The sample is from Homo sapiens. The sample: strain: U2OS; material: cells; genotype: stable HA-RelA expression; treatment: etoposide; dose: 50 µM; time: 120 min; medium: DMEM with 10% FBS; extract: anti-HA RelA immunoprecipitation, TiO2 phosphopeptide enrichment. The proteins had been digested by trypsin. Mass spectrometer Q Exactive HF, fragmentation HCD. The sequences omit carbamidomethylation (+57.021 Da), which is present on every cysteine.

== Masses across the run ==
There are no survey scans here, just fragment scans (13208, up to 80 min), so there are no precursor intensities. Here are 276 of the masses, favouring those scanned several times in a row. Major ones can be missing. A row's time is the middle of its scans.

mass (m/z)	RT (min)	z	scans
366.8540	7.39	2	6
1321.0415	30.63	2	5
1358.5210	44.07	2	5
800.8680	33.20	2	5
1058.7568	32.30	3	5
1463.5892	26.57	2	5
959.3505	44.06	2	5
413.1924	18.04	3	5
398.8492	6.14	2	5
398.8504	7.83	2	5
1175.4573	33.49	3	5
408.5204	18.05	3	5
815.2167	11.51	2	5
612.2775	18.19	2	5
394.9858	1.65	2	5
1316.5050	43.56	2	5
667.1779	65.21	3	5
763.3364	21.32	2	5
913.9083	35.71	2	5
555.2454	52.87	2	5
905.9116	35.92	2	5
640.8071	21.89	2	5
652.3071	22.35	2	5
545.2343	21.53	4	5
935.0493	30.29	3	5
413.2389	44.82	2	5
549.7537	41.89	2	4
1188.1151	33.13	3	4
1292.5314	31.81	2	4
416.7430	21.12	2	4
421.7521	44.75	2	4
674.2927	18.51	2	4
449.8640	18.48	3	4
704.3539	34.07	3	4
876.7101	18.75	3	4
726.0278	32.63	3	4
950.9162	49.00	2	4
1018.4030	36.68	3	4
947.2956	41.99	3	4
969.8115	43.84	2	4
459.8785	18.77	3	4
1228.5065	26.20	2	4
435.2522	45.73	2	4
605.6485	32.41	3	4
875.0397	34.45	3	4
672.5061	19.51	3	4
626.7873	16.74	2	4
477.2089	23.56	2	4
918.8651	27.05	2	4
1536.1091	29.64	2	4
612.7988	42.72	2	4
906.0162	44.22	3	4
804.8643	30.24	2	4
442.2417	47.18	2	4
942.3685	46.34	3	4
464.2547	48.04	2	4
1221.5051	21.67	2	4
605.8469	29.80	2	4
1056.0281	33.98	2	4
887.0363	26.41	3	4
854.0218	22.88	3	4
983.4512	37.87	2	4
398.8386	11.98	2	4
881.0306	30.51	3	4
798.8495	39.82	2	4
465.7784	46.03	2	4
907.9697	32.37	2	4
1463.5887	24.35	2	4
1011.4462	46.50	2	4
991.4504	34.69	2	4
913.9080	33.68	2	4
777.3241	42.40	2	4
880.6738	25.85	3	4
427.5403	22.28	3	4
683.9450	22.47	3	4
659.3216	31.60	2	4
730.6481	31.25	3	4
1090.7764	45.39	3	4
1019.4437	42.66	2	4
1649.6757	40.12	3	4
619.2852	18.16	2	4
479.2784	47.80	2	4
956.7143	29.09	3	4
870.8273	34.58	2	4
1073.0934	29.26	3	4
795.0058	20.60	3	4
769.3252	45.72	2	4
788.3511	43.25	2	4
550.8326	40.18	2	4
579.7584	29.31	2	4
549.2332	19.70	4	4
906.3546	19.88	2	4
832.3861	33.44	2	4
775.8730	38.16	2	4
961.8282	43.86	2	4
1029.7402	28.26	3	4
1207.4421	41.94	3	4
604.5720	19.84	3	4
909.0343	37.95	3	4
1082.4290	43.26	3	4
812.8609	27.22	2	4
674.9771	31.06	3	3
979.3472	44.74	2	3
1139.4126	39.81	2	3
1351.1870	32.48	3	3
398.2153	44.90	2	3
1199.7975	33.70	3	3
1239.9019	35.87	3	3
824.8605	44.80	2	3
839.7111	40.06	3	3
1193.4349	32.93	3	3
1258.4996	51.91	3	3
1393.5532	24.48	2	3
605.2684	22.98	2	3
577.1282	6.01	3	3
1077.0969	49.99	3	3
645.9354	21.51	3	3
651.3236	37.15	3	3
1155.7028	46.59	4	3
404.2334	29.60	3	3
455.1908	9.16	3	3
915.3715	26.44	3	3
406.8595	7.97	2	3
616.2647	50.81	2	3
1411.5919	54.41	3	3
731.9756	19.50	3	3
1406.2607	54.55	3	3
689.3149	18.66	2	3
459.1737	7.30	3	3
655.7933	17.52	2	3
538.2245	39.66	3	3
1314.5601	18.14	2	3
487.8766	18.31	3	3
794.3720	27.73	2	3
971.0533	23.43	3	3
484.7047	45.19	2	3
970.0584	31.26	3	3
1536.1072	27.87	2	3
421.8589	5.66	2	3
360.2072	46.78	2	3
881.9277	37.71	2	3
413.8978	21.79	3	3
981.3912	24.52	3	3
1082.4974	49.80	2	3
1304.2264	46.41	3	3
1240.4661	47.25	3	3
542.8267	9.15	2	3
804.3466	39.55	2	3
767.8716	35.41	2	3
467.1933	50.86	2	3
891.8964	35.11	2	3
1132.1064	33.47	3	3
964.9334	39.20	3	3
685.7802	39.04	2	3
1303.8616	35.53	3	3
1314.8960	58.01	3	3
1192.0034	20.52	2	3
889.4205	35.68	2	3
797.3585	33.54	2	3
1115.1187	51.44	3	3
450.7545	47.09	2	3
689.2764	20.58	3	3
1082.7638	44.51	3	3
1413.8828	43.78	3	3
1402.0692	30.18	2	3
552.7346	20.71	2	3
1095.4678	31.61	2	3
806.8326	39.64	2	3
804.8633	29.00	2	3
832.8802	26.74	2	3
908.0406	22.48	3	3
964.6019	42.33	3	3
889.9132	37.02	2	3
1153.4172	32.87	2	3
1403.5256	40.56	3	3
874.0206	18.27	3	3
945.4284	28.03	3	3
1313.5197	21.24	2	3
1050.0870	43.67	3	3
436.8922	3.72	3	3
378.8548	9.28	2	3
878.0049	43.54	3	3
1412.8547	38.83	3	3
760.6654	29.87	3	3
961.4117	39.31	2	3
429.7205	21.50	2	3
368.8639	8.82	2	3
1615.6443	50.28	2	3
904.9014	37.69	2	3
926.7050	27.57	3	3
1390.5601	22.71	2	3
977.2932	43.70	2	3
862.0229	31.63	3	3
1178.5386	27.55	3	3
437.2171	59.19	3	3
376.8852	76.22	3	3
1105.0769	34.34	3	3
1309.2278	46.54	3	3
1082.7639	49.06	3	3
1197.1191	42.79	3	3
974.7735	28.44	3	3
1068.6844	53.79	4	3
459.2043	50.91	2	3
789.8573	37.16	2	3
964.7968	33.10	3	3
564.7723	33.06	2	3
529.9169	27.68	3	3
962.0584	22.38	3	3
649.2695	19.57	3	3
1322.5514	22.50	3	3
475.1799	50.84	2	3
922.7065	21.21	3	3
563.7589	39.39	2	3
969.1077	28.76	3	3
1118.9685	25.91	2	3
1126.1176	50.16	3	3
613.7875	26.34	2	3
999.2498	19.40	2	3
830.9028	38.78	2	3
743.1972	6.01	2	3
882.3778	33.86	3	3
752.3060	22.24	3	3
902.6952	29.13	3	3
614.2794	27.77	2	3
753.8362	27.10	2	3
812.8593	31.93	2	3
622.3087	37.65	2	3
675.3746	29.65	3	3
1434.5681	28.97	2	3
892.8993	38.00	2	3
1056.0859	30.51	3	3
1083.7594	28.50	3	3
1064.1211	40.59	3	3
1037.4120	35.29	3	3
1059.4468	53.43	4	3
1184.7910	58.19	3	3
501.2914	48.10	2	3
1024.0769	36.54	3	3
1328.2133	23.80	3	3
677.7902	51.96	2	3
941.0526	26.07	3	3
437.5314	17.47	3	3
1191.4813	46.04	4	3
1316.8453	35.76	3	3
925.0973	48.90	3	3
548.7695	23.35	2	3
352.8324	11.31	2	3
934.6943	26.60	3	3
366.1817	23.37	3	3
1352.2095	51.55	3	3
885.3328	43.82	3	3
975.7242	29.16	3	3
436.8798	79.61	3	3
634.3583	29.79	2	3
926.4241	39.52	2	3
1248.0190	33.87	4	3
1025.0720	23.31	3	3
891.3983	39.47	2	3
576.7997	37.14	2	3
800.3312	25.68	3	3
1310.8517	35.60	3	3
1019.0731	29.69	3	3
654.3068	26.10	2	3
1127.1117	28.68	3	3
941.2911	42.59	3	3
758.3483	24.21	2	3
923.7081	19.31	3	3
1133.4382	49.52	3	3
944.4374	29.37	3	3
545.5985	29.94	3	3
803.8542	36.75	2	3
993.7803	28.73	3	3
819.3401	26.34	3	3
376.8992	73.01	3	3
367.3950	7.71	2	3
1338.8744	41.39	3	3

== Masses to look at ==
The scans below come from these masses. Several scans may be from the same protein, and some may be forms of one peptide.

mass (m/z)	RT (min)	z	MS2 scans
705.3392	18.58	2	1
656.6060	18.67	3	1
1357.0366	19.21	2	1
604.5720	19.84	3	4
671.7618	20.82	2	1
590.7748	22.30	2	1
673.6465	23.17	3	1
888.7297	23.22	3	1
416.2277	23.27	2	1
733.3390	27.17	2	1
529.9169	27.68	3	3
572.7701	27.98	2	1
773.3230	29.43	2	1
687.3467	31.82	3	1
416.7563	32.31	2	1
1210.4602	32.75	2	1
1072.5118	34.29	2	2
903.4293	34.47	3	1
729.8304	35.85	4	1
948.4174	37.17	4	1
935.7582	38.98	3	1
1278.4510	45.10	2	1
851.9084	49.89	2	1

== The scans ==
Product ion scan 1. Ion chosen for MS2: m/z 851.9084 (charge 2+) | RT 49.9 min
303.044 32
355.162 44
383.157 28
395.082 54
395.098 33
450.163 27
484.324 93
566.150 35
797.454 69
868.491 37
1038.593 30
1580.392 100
Candidate sequences:
1) (-17.03)-QTS(+79.97)GEVGLAPTDPVLR [60%]
2) (-17.03)-QT(+79.97)SGEVGLAPTDPVLR [30%]
The site of the modification is ambiguous.
From: E3 ubiquitin-protein ligase RNF169 (RNF169, Q8NCN4)
Peak labels (top candidate): 484.32 is y4, 566.15 is b5, 797.45 is y7, 868.49 is y8, 1038.59 is y10

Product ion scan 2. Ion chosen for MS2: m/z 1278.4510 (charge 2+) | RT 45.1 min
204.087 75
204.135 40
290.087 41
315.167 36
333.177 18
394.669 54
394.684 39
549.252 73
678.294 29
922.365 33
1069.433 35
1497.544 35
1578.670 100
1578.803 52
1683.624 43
Candidate sequences:
1) TEDGGWEWS(+79.97)DDEFDEESEEGK [90%]
From: Serine/threonine-protein kinase OSR1 (OXSR1, O95747)
Peak labels: 204.14 is y2, 315.17 is y3-H2O, 333.18 is y3, 549.25 is y5, 678.29 is y6, 922.37 is y8, 1069.43 is y9, 1497.54 is y13-H3PO4, 1683.62 is y14-H3PO4

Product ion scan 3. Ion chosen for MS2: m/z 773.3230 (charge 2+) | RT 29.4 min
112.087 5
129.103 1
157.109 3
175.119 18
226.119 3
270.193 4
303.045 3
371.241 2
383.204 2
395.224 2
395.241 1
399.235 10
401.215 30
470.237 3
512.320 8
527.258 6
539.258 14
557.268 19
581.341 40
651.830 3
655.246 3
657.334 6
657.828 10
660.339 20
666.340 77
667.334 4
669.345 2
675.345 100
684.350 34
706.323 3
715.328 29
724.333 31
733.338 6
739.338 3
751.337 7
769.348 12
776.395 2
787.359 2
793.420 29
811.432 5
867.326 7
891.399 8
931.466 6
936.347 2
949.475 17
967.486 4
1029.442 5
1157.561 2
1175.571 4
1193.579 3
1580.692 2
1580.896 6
Candidate sequences:
1) RLEIS(+79.97)PDSS(+79.97)PER [95%]
2) RLEIS(+79.97)PDS(+79.97)SPER [5%]
The site of the modification is ambiguous.
From: Plakophilin-2 (PKP2, Q99959)
Peak labels (top candidate): 112.09 is imm(R-NH3), 157.11 is y1-H2O, 175.12 is y1, 270.19 is b2, 371.24 is a3, 383.20 is y3-H2O, 399.24 is b3, 401.22 is y3, 470.24 is y4-H3PO4, 512.32 is b4, 557.27 is y5-H3PO4, 581.34 is b5-H3PO4, 655.25 is y5, 724.33 is prec-H3PO4++, 769.35 is y7-H3PO4, 793.42 is b7-H3PO4, 867.33 is y7, 891.40 is b7, 936.35 is y8-H3PO4

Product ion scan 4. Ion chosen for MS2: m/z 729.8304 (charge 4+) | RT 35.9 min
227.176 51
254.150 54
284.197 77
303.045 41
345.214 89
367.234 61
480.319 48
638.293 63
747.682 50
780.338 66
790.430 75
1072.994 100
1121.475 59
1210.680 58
Candidate sequences:
1) LLGLT(+79.97)PPEGGAGDRS(+79.97)EEEASSTEKPTK [35%]
2) LLGLT(+79.97)PPEGGAGDRSEEEAS(+79.97)STEKPTK [20%]
The site of the modification is ambiguous.
From: Nucleolar protein 12 (NOL12, Q9UGY1), if the peptide is right
Peak labels (top candidate): 227.18 is b2, 284.20 is b3, 345.21 is y3, 480.32 is b5-H3PO4, 780.34 is y22+++, 790.43 is y7, 1121.48 is y21++

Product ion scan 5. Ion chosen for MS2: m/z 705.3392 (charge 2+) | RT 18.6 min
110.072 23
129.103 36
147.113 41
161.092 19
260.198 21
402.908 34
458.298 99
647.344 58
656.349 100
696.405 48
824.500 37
Candidate sequences:
1) S(+79.97)TDTTKTHPTIK [45%]
2) ST(+79.97)DTTKTHPTIK [35%]
3) STDT(+79.97)TKTHPTIK [10%]
The site of the modification is ambiguous.
From: Transcription factor p65 (RELA, Q04206)
Peak labels (top candidate): 110.07 is imm(H), 129.10 is y1-H2O, 147.11 is y1, 260.20 is y2, 458.30 is y4, 656.35 is prec-H3PO4++, 696.41 is y6, 824.50 is y7

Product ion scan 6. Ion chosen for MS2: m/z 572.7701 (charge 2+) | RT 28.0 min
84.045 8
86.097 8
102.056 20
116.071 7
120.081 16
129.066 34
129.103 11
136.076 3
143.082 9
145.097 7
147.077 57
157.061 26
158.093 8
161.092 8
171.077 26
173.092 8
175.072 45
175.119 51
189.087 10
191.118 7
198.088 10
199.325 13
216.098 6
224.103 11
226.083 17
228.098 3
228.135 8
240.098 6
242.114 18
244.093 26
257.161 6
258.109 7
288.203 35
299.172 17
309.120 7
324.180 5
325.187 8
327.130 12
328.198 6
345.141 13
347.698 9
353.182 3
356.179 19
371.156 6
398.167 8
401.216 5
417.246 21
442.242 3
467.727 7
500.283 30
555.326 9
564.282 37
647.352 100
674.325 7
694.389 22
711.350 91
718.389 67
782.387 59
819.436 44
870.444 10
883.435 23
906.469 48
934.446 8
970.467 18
Candidate sequences:
1) SSSATYMELR [55%]
2) SSSTAYMELR [45%]
The peaks leave doubt about the order of one residue pair.
Peak labels (top candidate): 84.05 is imm(E-H2O), 86.10 is imm(L/I), 102.06 is imm(E), 136.08 is imm(Y), 147.08 is a2, 157.06 is b2-H2O, 158.09 is y1-NH3, 175.07 is b2, 175.12 is y1, 244.09 is b3-H2O, 288.20 is y2, 356.18 is y5++, 417.25 is y3, 711.35 is y5, 883.44 is y7, 970.47 is y8

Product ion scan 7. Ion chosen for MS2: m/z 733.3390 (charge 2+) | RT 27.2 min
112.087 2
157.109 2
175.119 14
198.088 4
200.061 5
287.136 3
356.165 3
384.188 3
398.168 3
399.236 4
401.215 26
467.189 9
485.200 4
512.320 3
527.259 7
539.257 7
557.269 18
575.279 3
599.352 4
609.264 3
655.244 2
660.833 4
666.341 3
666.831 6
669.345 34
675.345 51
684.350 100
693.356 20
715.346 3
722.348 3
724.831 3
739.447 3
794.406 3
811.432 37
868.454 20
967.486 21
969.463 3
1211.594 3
Relative to scan 3, this peptide measures about 79.97 Da lighter. Shared peaks include scan 3's b3, b4, y1, y3 and y5. Moved by the same mass: that scan's b7 to 811.43.
Candidate sequences:
1) RLEISPDSS(+79.97)PER [90%]
2) RLEISPDS(+79.97)SPER [5%]
The site of the modification is ambiguous.
From: Plakophilin-2 (PKP2, Q99959)
Peak labels (top candidate): 112.09 is imm(R-NH3), 157.11 is y1-H2O, 175.12 is y1, 287.14 is y2-NH3, 384.19 is y3-NH3, 399.24 is b3, 401.22 is y3, 512.32 is b4, 557.27 is y5-H3PO4, 599.35 is b5, 655.24 is y5, 684.35 is prec-H3PO4++, 724.83 is prec-NH3++, 794.41 is b7-NH3, 811.43 is b7, 967.49 is b9-H3PO4, 969.46 is y9-H3PO4, 1211.59 is y11-H3PO4

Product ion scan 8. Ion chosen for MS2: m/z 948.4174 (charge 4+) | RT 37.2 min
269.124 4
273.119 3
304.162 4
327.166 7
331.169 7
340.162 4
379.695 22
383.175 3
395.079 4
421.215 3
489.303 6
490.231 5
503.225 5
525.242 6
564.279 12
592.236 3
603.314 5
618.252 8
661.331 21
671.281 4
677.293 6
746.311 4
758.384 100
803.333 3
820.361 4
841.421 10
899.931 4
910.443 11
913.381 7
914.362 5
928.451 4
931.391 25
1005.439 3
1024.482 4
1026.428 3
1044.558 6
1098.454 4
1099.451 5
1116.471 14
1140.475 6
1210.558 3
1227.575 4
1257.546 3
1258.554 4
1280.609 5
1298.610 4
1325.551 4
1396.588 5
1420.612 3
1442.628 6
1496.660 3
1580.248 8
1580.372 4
Candidate sequences:
1) GQPGNAYDGAGQPSAAYLSM(+15.99)SQGAVANANST(+79.97)PPPYER [85%]
From: RNA-binding protein 14 (RBM14, Q96PK6)
Peak labels: 269.12 is internal PGN, 273.12 is internal SQG, 304.16 is y2, 327.17 is internal PSAA, 331.17 is y5++, 340.16 is b4, 379.70 is y6++, 421.22 is y7-H3PO4++, 490.23 is internal PSAAY, 503.23 is internal PGNAY, 525.24 is b6, 564.28 is y4, 603.31 is internal PSAAYL, 618.25 is internal PGNAYD, 661.33 is y5, 671.28 is b7-NH3, 758.38 is y6, 803.33 is b8, 841.42 is y7-H3PO4, 913.38 is b10-H2O, 914.36 is b10-NH3, 928.45 is y8-H3PO4, 931.39 is b10, 1026.43 is y8, 1098.45 is b12-H2O, 1099.45 is b12-NH3, 1116.47 is b12, 1140.48 is y9, 1227.58 is y11-H3PO4, 1298.61 is y12-H3PO4, 1325.55 is y11, 1396.59 is y12, 1442.63 is b16

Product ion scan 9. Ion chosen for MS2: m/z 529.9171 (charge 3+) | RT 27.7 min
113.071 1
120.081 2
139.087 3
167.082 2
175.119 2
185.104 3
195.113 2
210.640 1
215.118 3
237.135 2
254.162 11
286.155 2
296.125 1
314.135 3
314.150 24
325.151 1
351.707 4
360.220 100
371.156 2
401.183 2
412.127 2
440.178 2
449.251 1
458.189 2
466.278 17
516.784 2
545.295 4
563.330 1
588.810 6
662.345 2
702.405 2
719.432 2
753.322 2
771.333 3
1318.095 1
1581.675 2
Candidate sequences:
1) S(+79.97)PFSGPTDPRPPPR [99%]
From: Transcription factor p65 (RELA, Q04206)
Peak labels: 120.08 is imm(F), 167.08 is b2-H3PO4, 175.12 is y1, 195.11 is internal PP, 254.16 is y2-H2O, 296.13 is internal PTD-H2O, 314.14 is internal PTD, 314.15 is b3-H3PO4, 351.71 is y6-NH3++, 360.22 is y6++, 371.16 is internal GPTD, 401.18 is b4-H3PO4, 412.13 is b3, 449.25 is y4-NH3, 466.28 is y4, 516.78 is y9++, 545.30 is y10++, 588.81 is y11++, 662.35 is y12++, 702.41 is y6-NH3, 719.43 is y6, 771.33 is b8-H3PO4

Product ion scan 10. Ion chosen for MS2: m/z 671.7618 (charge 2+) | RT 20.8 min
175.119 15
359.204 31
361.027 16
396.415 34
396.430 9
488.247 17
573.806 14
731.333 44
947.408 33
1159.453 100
Candidate sequences:
1) LS(+79.97)DSENEEPSR [95%]
From: E3 ubiquitin-protein ligase RNF169 (RNF169, Q8NCN4)
Peak labels: 175.12 is y1, 359.20 is y3, 488.25 is y4, 731.33 is y6, 947.41 is y8

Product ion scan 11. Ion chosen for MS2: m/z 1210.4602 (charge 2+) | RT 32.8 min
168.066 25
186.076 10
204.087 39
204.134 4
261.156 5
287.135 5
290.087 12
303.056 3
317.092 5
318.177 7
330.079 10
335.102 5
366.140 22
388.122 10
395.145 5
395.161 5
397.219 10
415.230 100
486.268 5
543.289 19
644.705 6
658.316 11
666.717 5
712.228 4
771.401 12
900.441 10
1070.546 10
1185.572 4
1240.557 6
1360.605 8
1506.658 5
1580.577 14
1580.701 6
Candidate sequences:
1) CSSSSGGGSS(+79.97)GDEDGLELDGAPGGGK [20%]
2) CSSSSGGGS(+79.97)SGDEDGLELDGAPGGGK [20%]
3) CSSSS(+79.97)GGGSSGDEDGLELDGAPGGGK [20%]
4) CSSS(+79.97)SGGGSSGDEDGLELDGAPGGGK [15%]
The site of the modification is ambiguous.
From: Protein RCC2 (RCC2, Q9P258), if the peptide is right
Peak labels (top candidate): 204.13 is y2, 261.16 is y3, 317.09 is b3-H2O, 318.18 is y4, 335.10 is b3, 415.23 is y5, 486.27 is y6, 543.29 is y7, 658.32 is y8, 771.40 is y9, 900.44 is y10, 1070.55 is y12, 1185.57 is y13

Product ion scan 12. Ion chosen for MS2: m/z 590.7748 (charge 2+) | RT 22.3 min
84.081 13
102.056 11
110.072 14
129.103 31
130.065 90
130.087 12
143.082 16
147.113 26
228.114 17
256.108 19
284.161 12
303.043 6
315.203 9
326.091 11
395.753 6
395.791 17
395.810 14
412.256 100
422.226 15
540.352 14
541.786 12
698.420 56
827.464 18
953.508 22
Candidate sequences:
1) S(+79.97)WEGTKPPAK [99%]
From: Breast cancer anti-estrogen resistance protein 1 (BCAR1, P56945)
Peak labels: 84.08 is imm(K-NH3), 102.06 is imm(E), 129.10 is y1-H2O, 130.09 is y1-NH3, 147.11 is y1, 256.11 is b2-H3PO4, 315.20 is y3, 326.09 is a2, 412.26 is y4, 540.35 is y5, 541.79 is prec-H3PO4++, 698.42 is y7, 827.46 is y8

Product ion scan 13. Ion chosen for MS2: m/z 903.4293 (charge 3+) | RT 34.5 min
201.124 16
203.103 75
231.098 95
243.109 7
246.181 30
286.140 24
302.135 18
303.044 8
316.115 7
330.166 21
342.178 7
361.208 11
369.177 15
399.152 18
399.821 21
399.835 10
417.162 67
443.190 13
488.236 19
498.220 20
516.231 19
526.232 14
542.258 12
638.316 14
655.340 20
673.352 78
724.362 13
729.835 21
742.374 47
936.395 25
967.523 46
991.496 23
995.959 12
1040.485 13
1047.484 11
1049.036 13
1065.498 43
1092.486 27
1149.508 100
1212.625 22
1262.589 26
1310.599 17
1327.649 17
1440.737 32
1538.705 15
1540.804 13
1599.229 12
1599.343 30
Candidate sequences:
1) TEADVLAENQVLDSSAPKS(+79.97)PSQDVK [98%]
From: FMR1-interacting protein NUFIP1 (NUFIP1, Q9UHK0)
Peak labels: 203.10 is a2, 231.10 is b2, 243.11 is internal NQ, 246.18 is y2, 286.14 is internal ADV, 302.14 is b3, 316.12 is internal EAD, 342.18 is internal NQV, 361.21 is y3, 399.15 is b4-H2O, 417.16 is b4, 443.19 is internal AENQ, 488.24 is a5, 498.22 is b5-H2O, 516.23 is b5, 655.34 is y6-H2O, 673.35 is y6, 742.37 is y7-H3PO4, 967.52 is y9-H3PO4, 991.50 is y19-H3PO4++, 995.96 is y18-H2O++, 1040.49 is y19++, 1047.48 is y9-H2O, 1065.50 is y9, 1212.63 is y12-H3PO4, 1310.60 is y12, 1327.65 is y13-H3PO4, 1440.74 is y14-H3PO4, 1538.71 is y14

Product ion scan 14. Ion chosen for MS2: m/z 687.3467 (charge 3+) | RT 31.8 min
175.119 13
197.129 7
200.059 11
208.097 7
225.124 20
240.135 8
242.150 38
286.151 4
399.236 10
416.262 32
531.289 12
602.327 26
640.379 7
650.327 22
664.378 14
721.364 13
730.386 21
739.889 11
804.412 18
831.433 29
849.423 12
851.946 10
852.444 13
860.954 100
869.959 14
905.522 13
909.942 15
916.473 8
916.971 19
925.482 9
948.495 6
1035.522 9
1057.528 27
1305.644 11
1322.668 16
Candidate sequences:
1) LQLERPVS(+79.97)PETQADLQR [99%]
From: NHS-like protein 3 (NHSL3, Q9P206)
Peak labels: 175.12 is y1, 197.13 is internal PV, 225.12 is b2-NH3, 242.15 is b2, 286.15 is y2-NH3, 399.24 is y3-NH3, 416.26 is y3, 531.29 is y4, 602.33 is y5, 640.38 is b5, 730.39 is y6, 739.89 is y13-H3PO4++, 804.41 is y14-H3PO4++, 831.43 is y7, 860.95 is y15-H3PO4++, 905.52 is b8-H3PO4, 909.94 is y15++, 1057.53 is y9, 1322.67 is y12-H3PO4

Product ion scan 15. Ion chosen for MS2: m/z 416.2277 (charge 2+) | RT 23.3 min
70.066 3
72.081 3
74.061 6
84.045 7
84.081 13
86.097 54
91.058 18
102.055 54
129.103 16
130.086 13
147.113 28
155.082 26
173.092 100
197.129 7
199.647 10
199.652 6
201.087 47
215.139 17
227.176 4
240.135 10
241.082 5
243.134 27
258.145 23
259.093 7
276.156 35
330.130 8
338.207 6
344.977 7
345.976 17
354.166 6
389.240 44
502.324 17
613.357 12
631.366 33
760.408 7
Candidate sequences:
1) AEEILEK [98%]
From: Large ribosomal subunit protein uL5 (RPL11, P62913) (or a close relative)
Peak labels: 84.05 is imm(E-H2O), 84.08 is imm(K-NH3), 86.10 is imm(L/I), 102.06 is imm(E), 129.10 is y1-H2O, 130.09 is y1-NH3, 147.11 is y1, 173.09 is a2, 201.09 is b2, 215.14 is internal EI-CO, 227.18 is internal IL, 241.08 is internal EE-H2O, 243.13 is internal EI, 258.15 is y2-H2O, 259.09 is internal EE, 276.16 is y2, 330.13 is b3, 389.24 is y3, 502.32 is y4, 613.36 is y5-H2O, 631.37 is y5, 760.41 is y6

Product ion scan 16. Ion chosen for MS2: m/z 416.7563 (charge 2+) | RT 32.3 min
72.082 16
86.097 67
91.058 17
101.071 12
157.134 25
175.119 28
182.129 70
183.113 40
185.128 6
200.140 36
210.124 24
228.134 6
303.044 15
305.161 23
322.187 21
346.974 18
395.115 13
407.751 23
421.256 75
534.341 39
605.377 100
Candidate sequences:
1) QVAIVFR [99%]
From: Transcription factor p65 (RELA, Q04206)
Peak labels: 72.08 is imm(V), 86.10 is imm(L/I), 101.07 is a1, 157.13 is internal AI-CO, 175.12 is y1, 185.13 is internal AI, 200.14 is a2, 210.12 is b2-H2O, 228.13 is b2, 305.16 is y2-NH3, 322.19 is y2, 407.75 is prec-H2O++, 421.26 is y3, 534.34 is y4, 605.38 is y5

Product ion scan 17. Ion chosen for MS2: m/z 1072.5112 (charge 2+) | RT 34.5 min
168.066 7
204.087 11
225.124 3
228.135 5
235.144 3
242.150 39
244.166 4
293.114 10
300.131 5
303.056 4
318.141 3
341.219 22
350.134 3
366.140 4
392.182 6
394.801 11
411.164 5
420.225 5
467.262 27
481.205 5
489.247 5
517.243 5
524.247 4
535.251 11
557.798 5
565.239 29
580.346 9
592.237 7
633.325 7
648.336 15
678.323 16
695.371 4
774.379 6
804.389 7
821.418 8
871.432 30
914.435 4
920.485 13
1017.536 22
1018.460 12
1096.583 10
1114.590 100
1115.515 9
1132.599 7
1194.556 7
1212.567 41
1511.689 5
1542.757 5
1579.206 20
Candidate sequences:
1) LQVYEGGGQPPPQDLPGS(+79.97)PK [99%]
From: Kinesin-like protein KIF18B (KIF18B, Q86Y91)
Peak labels: 225.12 is b2-NH3, 228.14 is internal QV, 242.15 is b2, 244.17 is y2, 293.11 is internal YE, 300.13 is internal GGGQ, 341.22 is b3, 350.13 is internal YEG, 392.18 is internal VYE, 411.16 is y3, 420.23 is internal QPPP, 467.26 is y5-H3PO4, 535.25 is internal PPPQD, 557.80 is y11-H3PO4++, 565.24 is y5, 580.35 is y6-H3PO4, 633.33 is b5, 648.34 is internal PPPQDL, 678.32 is y6, 695.37 is y7-H3PO4, 804.39 is b8, 914.44 is b9-H2O, 920.49 is y9-H3PO4, 1017.54 is y10-H3PO4, 1018.46 is y9, 1114.59 is y11-H3PO4, 1115.52 is y10, 1194.56 is y11-H2O, 1212.57 is y11, 1511.69 is y15, 1542.76 is y16-H3PO4

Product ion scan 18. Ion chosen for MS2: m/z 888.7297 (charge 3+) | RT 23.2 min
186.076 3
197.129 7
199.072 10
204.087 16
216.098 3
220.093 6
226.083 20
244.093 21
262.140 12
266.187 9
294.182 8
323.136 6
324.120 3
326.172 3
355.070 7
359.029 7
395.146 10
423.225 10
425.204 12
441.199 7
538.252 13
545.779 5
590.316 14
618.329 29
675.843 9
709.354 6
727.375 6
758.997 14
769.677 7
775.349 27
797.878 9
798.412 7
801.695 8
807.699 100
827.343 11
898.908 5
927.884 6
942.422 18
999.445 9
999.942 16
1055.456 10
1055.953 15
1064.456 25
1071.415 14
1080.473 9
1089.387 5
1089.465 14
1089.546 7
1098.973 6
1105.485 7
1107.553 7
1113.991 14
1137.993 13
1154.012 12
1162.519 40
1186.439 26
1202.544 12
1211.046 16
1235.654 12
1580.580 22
Candidate sequences:
1) ENPPVEDSSDEDDKRNQGNLYDK [99%]
From: Dolichyl-diphosphooligosaccharide--protein glycosyltransferase subunit STT3B (STT3B, Q8TCJ2)
Peak labels: 197.13 is internal PV, 216.10 is a2, 226.08 is b2-H2O, 244.09 is b2, 262.14 is y2, 294.18 is internal PPV, 323.14 is b3-H2O, 324.12 is b3-NH3, 326.17 is internal PVE, 423.23 is internal PPVE, 425.20 is y3, 441.20 is internal PVED, 538.25 is internal PPVED, 618.33 is y10++, 675.84 is y11++, 709.35 is y6, 775.35 is y20+++, 797.88 is y13++, 807.70 is y21+++, 898.91 is y15++, 942.42 is y16++, 999.94 is y17++, 1055.46 is y18-H2O++, 1055.95 is y18-NH3++, 1064.46 is y18++, 1089.55 is y9-H2O, 1105.49 is y19-NH3++, 1107.55 is y9, 1113.99 is y19++, 1154.01 is y20-NH3++, 1162.52 is y20++, 1211.05 is y21++, 1235.65 is y10

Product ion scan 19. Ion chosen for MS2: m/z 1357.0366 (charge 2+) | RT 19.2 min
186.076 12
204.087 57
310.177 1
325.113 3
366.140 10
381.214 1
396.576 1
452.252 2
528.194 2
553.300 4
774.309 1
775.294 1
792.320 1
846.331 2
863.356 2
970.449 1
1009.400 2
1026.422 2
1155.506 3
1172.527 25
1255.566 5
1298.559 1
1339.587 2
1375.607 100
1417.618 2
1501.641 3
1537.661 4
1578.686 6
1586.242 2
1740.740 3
Candidate sequences:
1) AMSSN(+1540.53)ETAAYK [90%]
From: Dolichyl-diphosphooligosaccharide--protein glycosyltransferase subunit STT3B (STT3B, Q8TCJ2)
Peak labels: 186.08 is HexNAc-H2O oxonium, 204.09 is HexNAc oxonium, 310.18 is y2, 366.14 is HexHexNAc oxonium, 381.21 is y3, 452.25 is y4, 528.19 is Hex2HexNAc oxonium, 553.30 is y5, 774.31 is b8-H2O, 775.29 is b8-NH3, 792.32 is b8, 846.33 is b9-NH3, 863.36 is b9, 970.45 is y9, 1009.40 is b10-NH3, 1026.42 is b10, 1172.53 is Y0, 1375.61 is Y1, 1578.69 is Y2, 1740.74 is Y3

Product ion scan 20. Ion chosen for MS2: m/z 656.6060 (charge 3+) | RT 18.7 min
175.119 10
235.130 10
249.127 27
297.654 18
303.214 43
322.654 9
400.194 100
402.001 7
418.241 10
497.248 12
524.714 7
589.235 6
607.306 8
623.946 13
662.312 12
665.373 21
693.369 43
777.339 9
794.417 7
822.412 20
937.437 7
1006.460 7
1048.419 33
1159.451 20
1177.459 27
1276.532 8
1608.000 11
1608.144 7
Candidate sequences:
1) RENPPVEDS(+79.97)SDEDDKR [65%]
2) RENPPVEDSS(+79.97)DEDDKR [30%]
The site of the modification is ambiguous.
From: Dolichyl-diphosphooligosaccharide--protein glycosyltransferase subunit STT3B (STT3B, Q8TCJ2)
Peak labels (top candidate): 175.12 is y1, 249.13 is b4++, 297.65 is b5++, 303.21 is y2, 322.65 is y5-H2O++, 400.19 is b3, 418.24 is y3, 497.25 is b4, 524.71 is y9-H3PO4++, 589.24 is y10-H3PO4++, 623.95 is prec-H3PO4+++, 662.31 is y5, 665.37 is a6, 693.37 is b6, 777.34 is y6, 794.42 is a7, 822.41 is b7, 937.44 is b8, 1006.46 is b9-H3PO4, 1048.42 is y9-H3PO4, 1177.46 is y10-H3PO4, 1276.53 is y11-H3PO4

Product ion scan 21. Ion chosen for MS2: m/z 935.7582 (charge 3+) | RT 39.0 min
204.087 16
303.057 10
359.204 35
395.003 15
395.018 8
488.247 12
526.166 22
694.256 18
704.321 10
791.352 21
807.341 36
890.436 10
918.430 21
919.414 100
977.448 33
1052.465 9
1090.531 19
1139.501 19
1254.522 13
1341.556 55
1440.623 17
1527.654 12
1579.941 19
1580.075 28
Candidate sequences:
1) RS(+79.97)SDPALIGLSTSVSDSNFSSEEPSR [60%]
2) RSS(+79.97)DPALIGLSTSVSDSNFSSEEPSR [40%]
The site of the modification is ambiguous.
From: Partitioning defective 3 homolog (PARD3, Q8TEW0)
Peak labels (top candidate): 359.20 is y3, 488.25 is y4, 526.17 is b4, 694.26 is b6, 704.32 is y6, 791.35 is y7, 807.34 is b7, 977.45 is b9, 1052.47 is y9, 1090.53 is b10, 1139.50 is y10, 1254.52 is y11, 1341.56 is y12, 1440.62 is y13, 1527.65 is y14

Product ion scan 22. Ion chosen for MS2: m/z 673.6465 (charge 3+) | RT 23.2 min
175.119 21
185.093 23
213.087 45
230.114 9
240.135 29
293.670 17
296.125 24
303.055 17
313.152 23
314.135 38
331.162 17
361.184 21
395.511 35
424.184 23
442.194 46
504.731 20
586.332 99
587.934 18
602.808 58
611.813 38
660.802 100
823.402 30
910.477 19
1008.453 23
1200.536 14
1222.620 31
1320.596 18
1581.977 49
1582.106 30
Candidate sequences:
1) GSLPDTQPSQGPS(+79.97)TPKGER [45%]
2) GSLPDTQPSQGPST(+79.97)PKGER [45%]
The site of the modification is ambiguous.
From: Kinesin-like protein KIF18B (KIF18B, Q86Y91)
Peak labels (top candidate): 175.12 is y1, 185.09 is internal PS, 213.09 is internal PD, 230.11 is internal TQ, 240.14 is b3-H2O, 293.67 is y5++, 296.13 is internal PDT-H2O, 313.15 is internal QPS, 314.14 is internal PDT, 361.18 is y3, 442.19 is internal PDTQ, 504.73 is y9++, 586.33 is y5, 587.93 is y16+++, 611.81 is y12-H3PO4++, 660.80 is y12++, 910.48 is y9-H3PO4, 1008.45 is y9, 1222.62 is y12-H3PO4, 1320.60 is y12

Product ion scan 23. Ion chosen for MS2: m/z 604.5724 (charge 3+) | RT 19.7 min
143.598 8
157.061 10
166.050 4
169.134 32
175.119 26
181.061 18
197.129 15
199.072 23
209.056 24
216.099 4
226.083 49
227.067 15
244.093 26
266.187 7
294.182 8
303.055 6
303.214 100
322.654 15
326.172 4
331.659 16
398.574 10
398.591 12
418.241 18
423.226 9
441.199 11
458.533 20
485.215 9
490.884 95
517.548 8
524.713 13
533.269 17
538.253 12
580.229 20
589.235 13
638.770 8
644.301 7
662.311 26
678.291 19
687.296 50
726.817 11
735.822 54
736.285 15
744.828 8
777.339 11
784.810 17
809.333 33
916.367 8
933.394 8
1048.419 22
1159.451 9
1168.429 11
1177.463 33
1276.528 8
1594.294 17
Relative to scan 18, the neutral mass is about 852.47 Da lighter. Shared peaks include scan 18's b2. Shifted by that mass, divided by the ion's charge: that scan's y20++ to 736.29 (y12++ here), y21++ to 784.81 (y13++ here).
Candidate sequences:
1) ENPPVEDS(+79.97)SDEDDKR [55%]
2) ENPPVEDSS(+79.97)DEDDKR [40%]
The site of the modification is ambiguous.
From: Dolichyl-diphosphooligosaccharide--protein glycosyltransferase subunit STT3B (STT3B, Q8TCJ2)
Peak labels (top candidate): 143.60 is y2-NH3++, 169.13 is internal PV-CO, 175.12 is y1, 197.13 is internal PV, 216.10 is a2, 226.08 is b2-H2O, 227.07 is b2-NH3, 244.09 is b2, 294.18 is internal PPV, 303.21 is y2, 322.65 is y5-H2O++, 326.17 is internal PVE, 331.66 is y5++, 418.24 is y3, 423.23 is internal PPVE, 441.20 is internal PVED, 524.71 is y9-H3PO4++, 533.27 is y4, 538.25 is internal PPVED, 589.24 is y10-H3PO4++, 638.77 is y11-H3PO4++, 644.30 is y5-H2O, 662.31 is y5, 687.30 is y12-H3PO4++, 735.82 is y13-H3PO4++, 736.29 is y12++, 777.34 is y6, 784.81 is y13++, 933.39 is y8-H3PO4, 1048.42 is y9-H3PO4, 1177.46 is y10-H3PO4, 1276.53 is y11-H3PO4

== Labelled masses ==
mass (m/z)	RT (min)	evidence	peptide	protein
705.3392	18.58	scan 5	S(+79.97)TDTTKTHPTIK (site uncertain)	RELA
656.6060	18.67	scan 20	RENPPVEDS(+79.97)SDEDDKR (site uncertain)	STT3B
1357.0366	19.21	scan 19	AMSSN(+1540.53)ETAAYK	STT3B
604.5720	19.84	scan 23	ENPPVEDS(+79.97)SDEDDKR (site uncertain)	STT3B
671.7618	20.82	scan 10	LS(+79.97)DSENEEPSR	RNF169
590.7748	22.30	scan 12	S(+79.97)WEGTKPPAK	BCAR1
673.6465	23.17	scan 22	GSLPDTQPSQGPS(+79.97)TPKGER (site uncertain)	KIF18B
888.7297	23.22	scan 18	ENPPVEDSSDEDDKRNQGNLYDK	STT3B
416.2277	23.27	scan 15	AEEILEK	RPL11 (or a close relative)
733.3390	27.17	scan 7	RLEISPDSS(+79.97)PER (site uncertain)	PKP2
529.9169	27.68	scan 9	S(+79.97)PFSGPTDPRPPPR	RELA
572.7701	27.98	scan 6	SSSATYMELR (uncertain)	-
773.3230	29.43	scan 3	RLEIS(+79.97)PDSS(+79.97)PER (site uncertain)	PKP2
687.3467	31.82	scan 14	LQLERPVS(+79.97)PETQADLQR	NHSL3
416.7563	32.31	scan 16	QVAIVFR	RELA
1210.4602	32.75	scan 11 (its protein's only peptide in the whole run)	CSSSSGGGSS(+79.97)GDEDGLELDGAPGGGK (only a guess)	RCC2, if the peptide is right (rests on one peptide)
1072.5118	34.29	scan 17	LQVYEGGGQPPPQDLPGS(+79.97)PK	KIF18B
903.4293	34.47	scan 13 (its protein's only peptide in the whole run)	TEADVLAENQVLDSSAPKS(+79.97)PSQDVK	NUFIP1 (rests on one peptide)
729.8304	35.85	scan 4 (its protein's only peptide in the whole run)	LLGLT(+79.97)PPEGGAGDRS(+79.97)EEEASSTEKPTK (only a guess)	NOL12, if the peptide is right (rests on one peptide)
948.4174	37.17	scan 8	GQPGNAYDGAGQPSAAYLSM(+15.99)SQGAVANANST(+79.97)PPPYER	RBM14
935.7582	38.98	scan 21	RS(+79.97)SDPALIGLSTSVSDSNFSSEEPSR (site uncertain)	PARD3
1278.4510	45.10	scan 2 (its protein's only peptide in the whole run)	TEDGGWEWS(+79.97)DDEFDEESEEGK	OXSR1 (rests on one peptide)
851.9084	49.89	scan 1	(-17.03)-QTS(+79.97)GEVGLAPTDPVLR (site uncertain)	RNF169

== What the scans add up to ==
- Scans 1 and 10: 2 peptides of E3 ubiquitin-protein ligase RNF169 (RNF169, Q8NCN4). These scans cover residues 246-256 and 642-657 of its 708 residues.
- Scans 5, 9 and 16: 3 peptides of Transcription factor p65 (RELA, Q04206). These scans cover residues 51-62, 247-253 and 316-329 of its 551 residues.
- Scans 17 and 22: 2 peptides of Kinesin-like protein KIF18B (KIF18B, Q86Y91). These scans cover residues 387-406 and 661-679 of its 852 residues.
- Scans 18, 19, 20 and 23: 4 peptides of Dolichyl-diphosphooligosaccharide--protein glycosyltransferase subunit STT3B (STT3B, Q8TCJ2). These scans cover residues 490-513 and 637-647 of its 826 residues.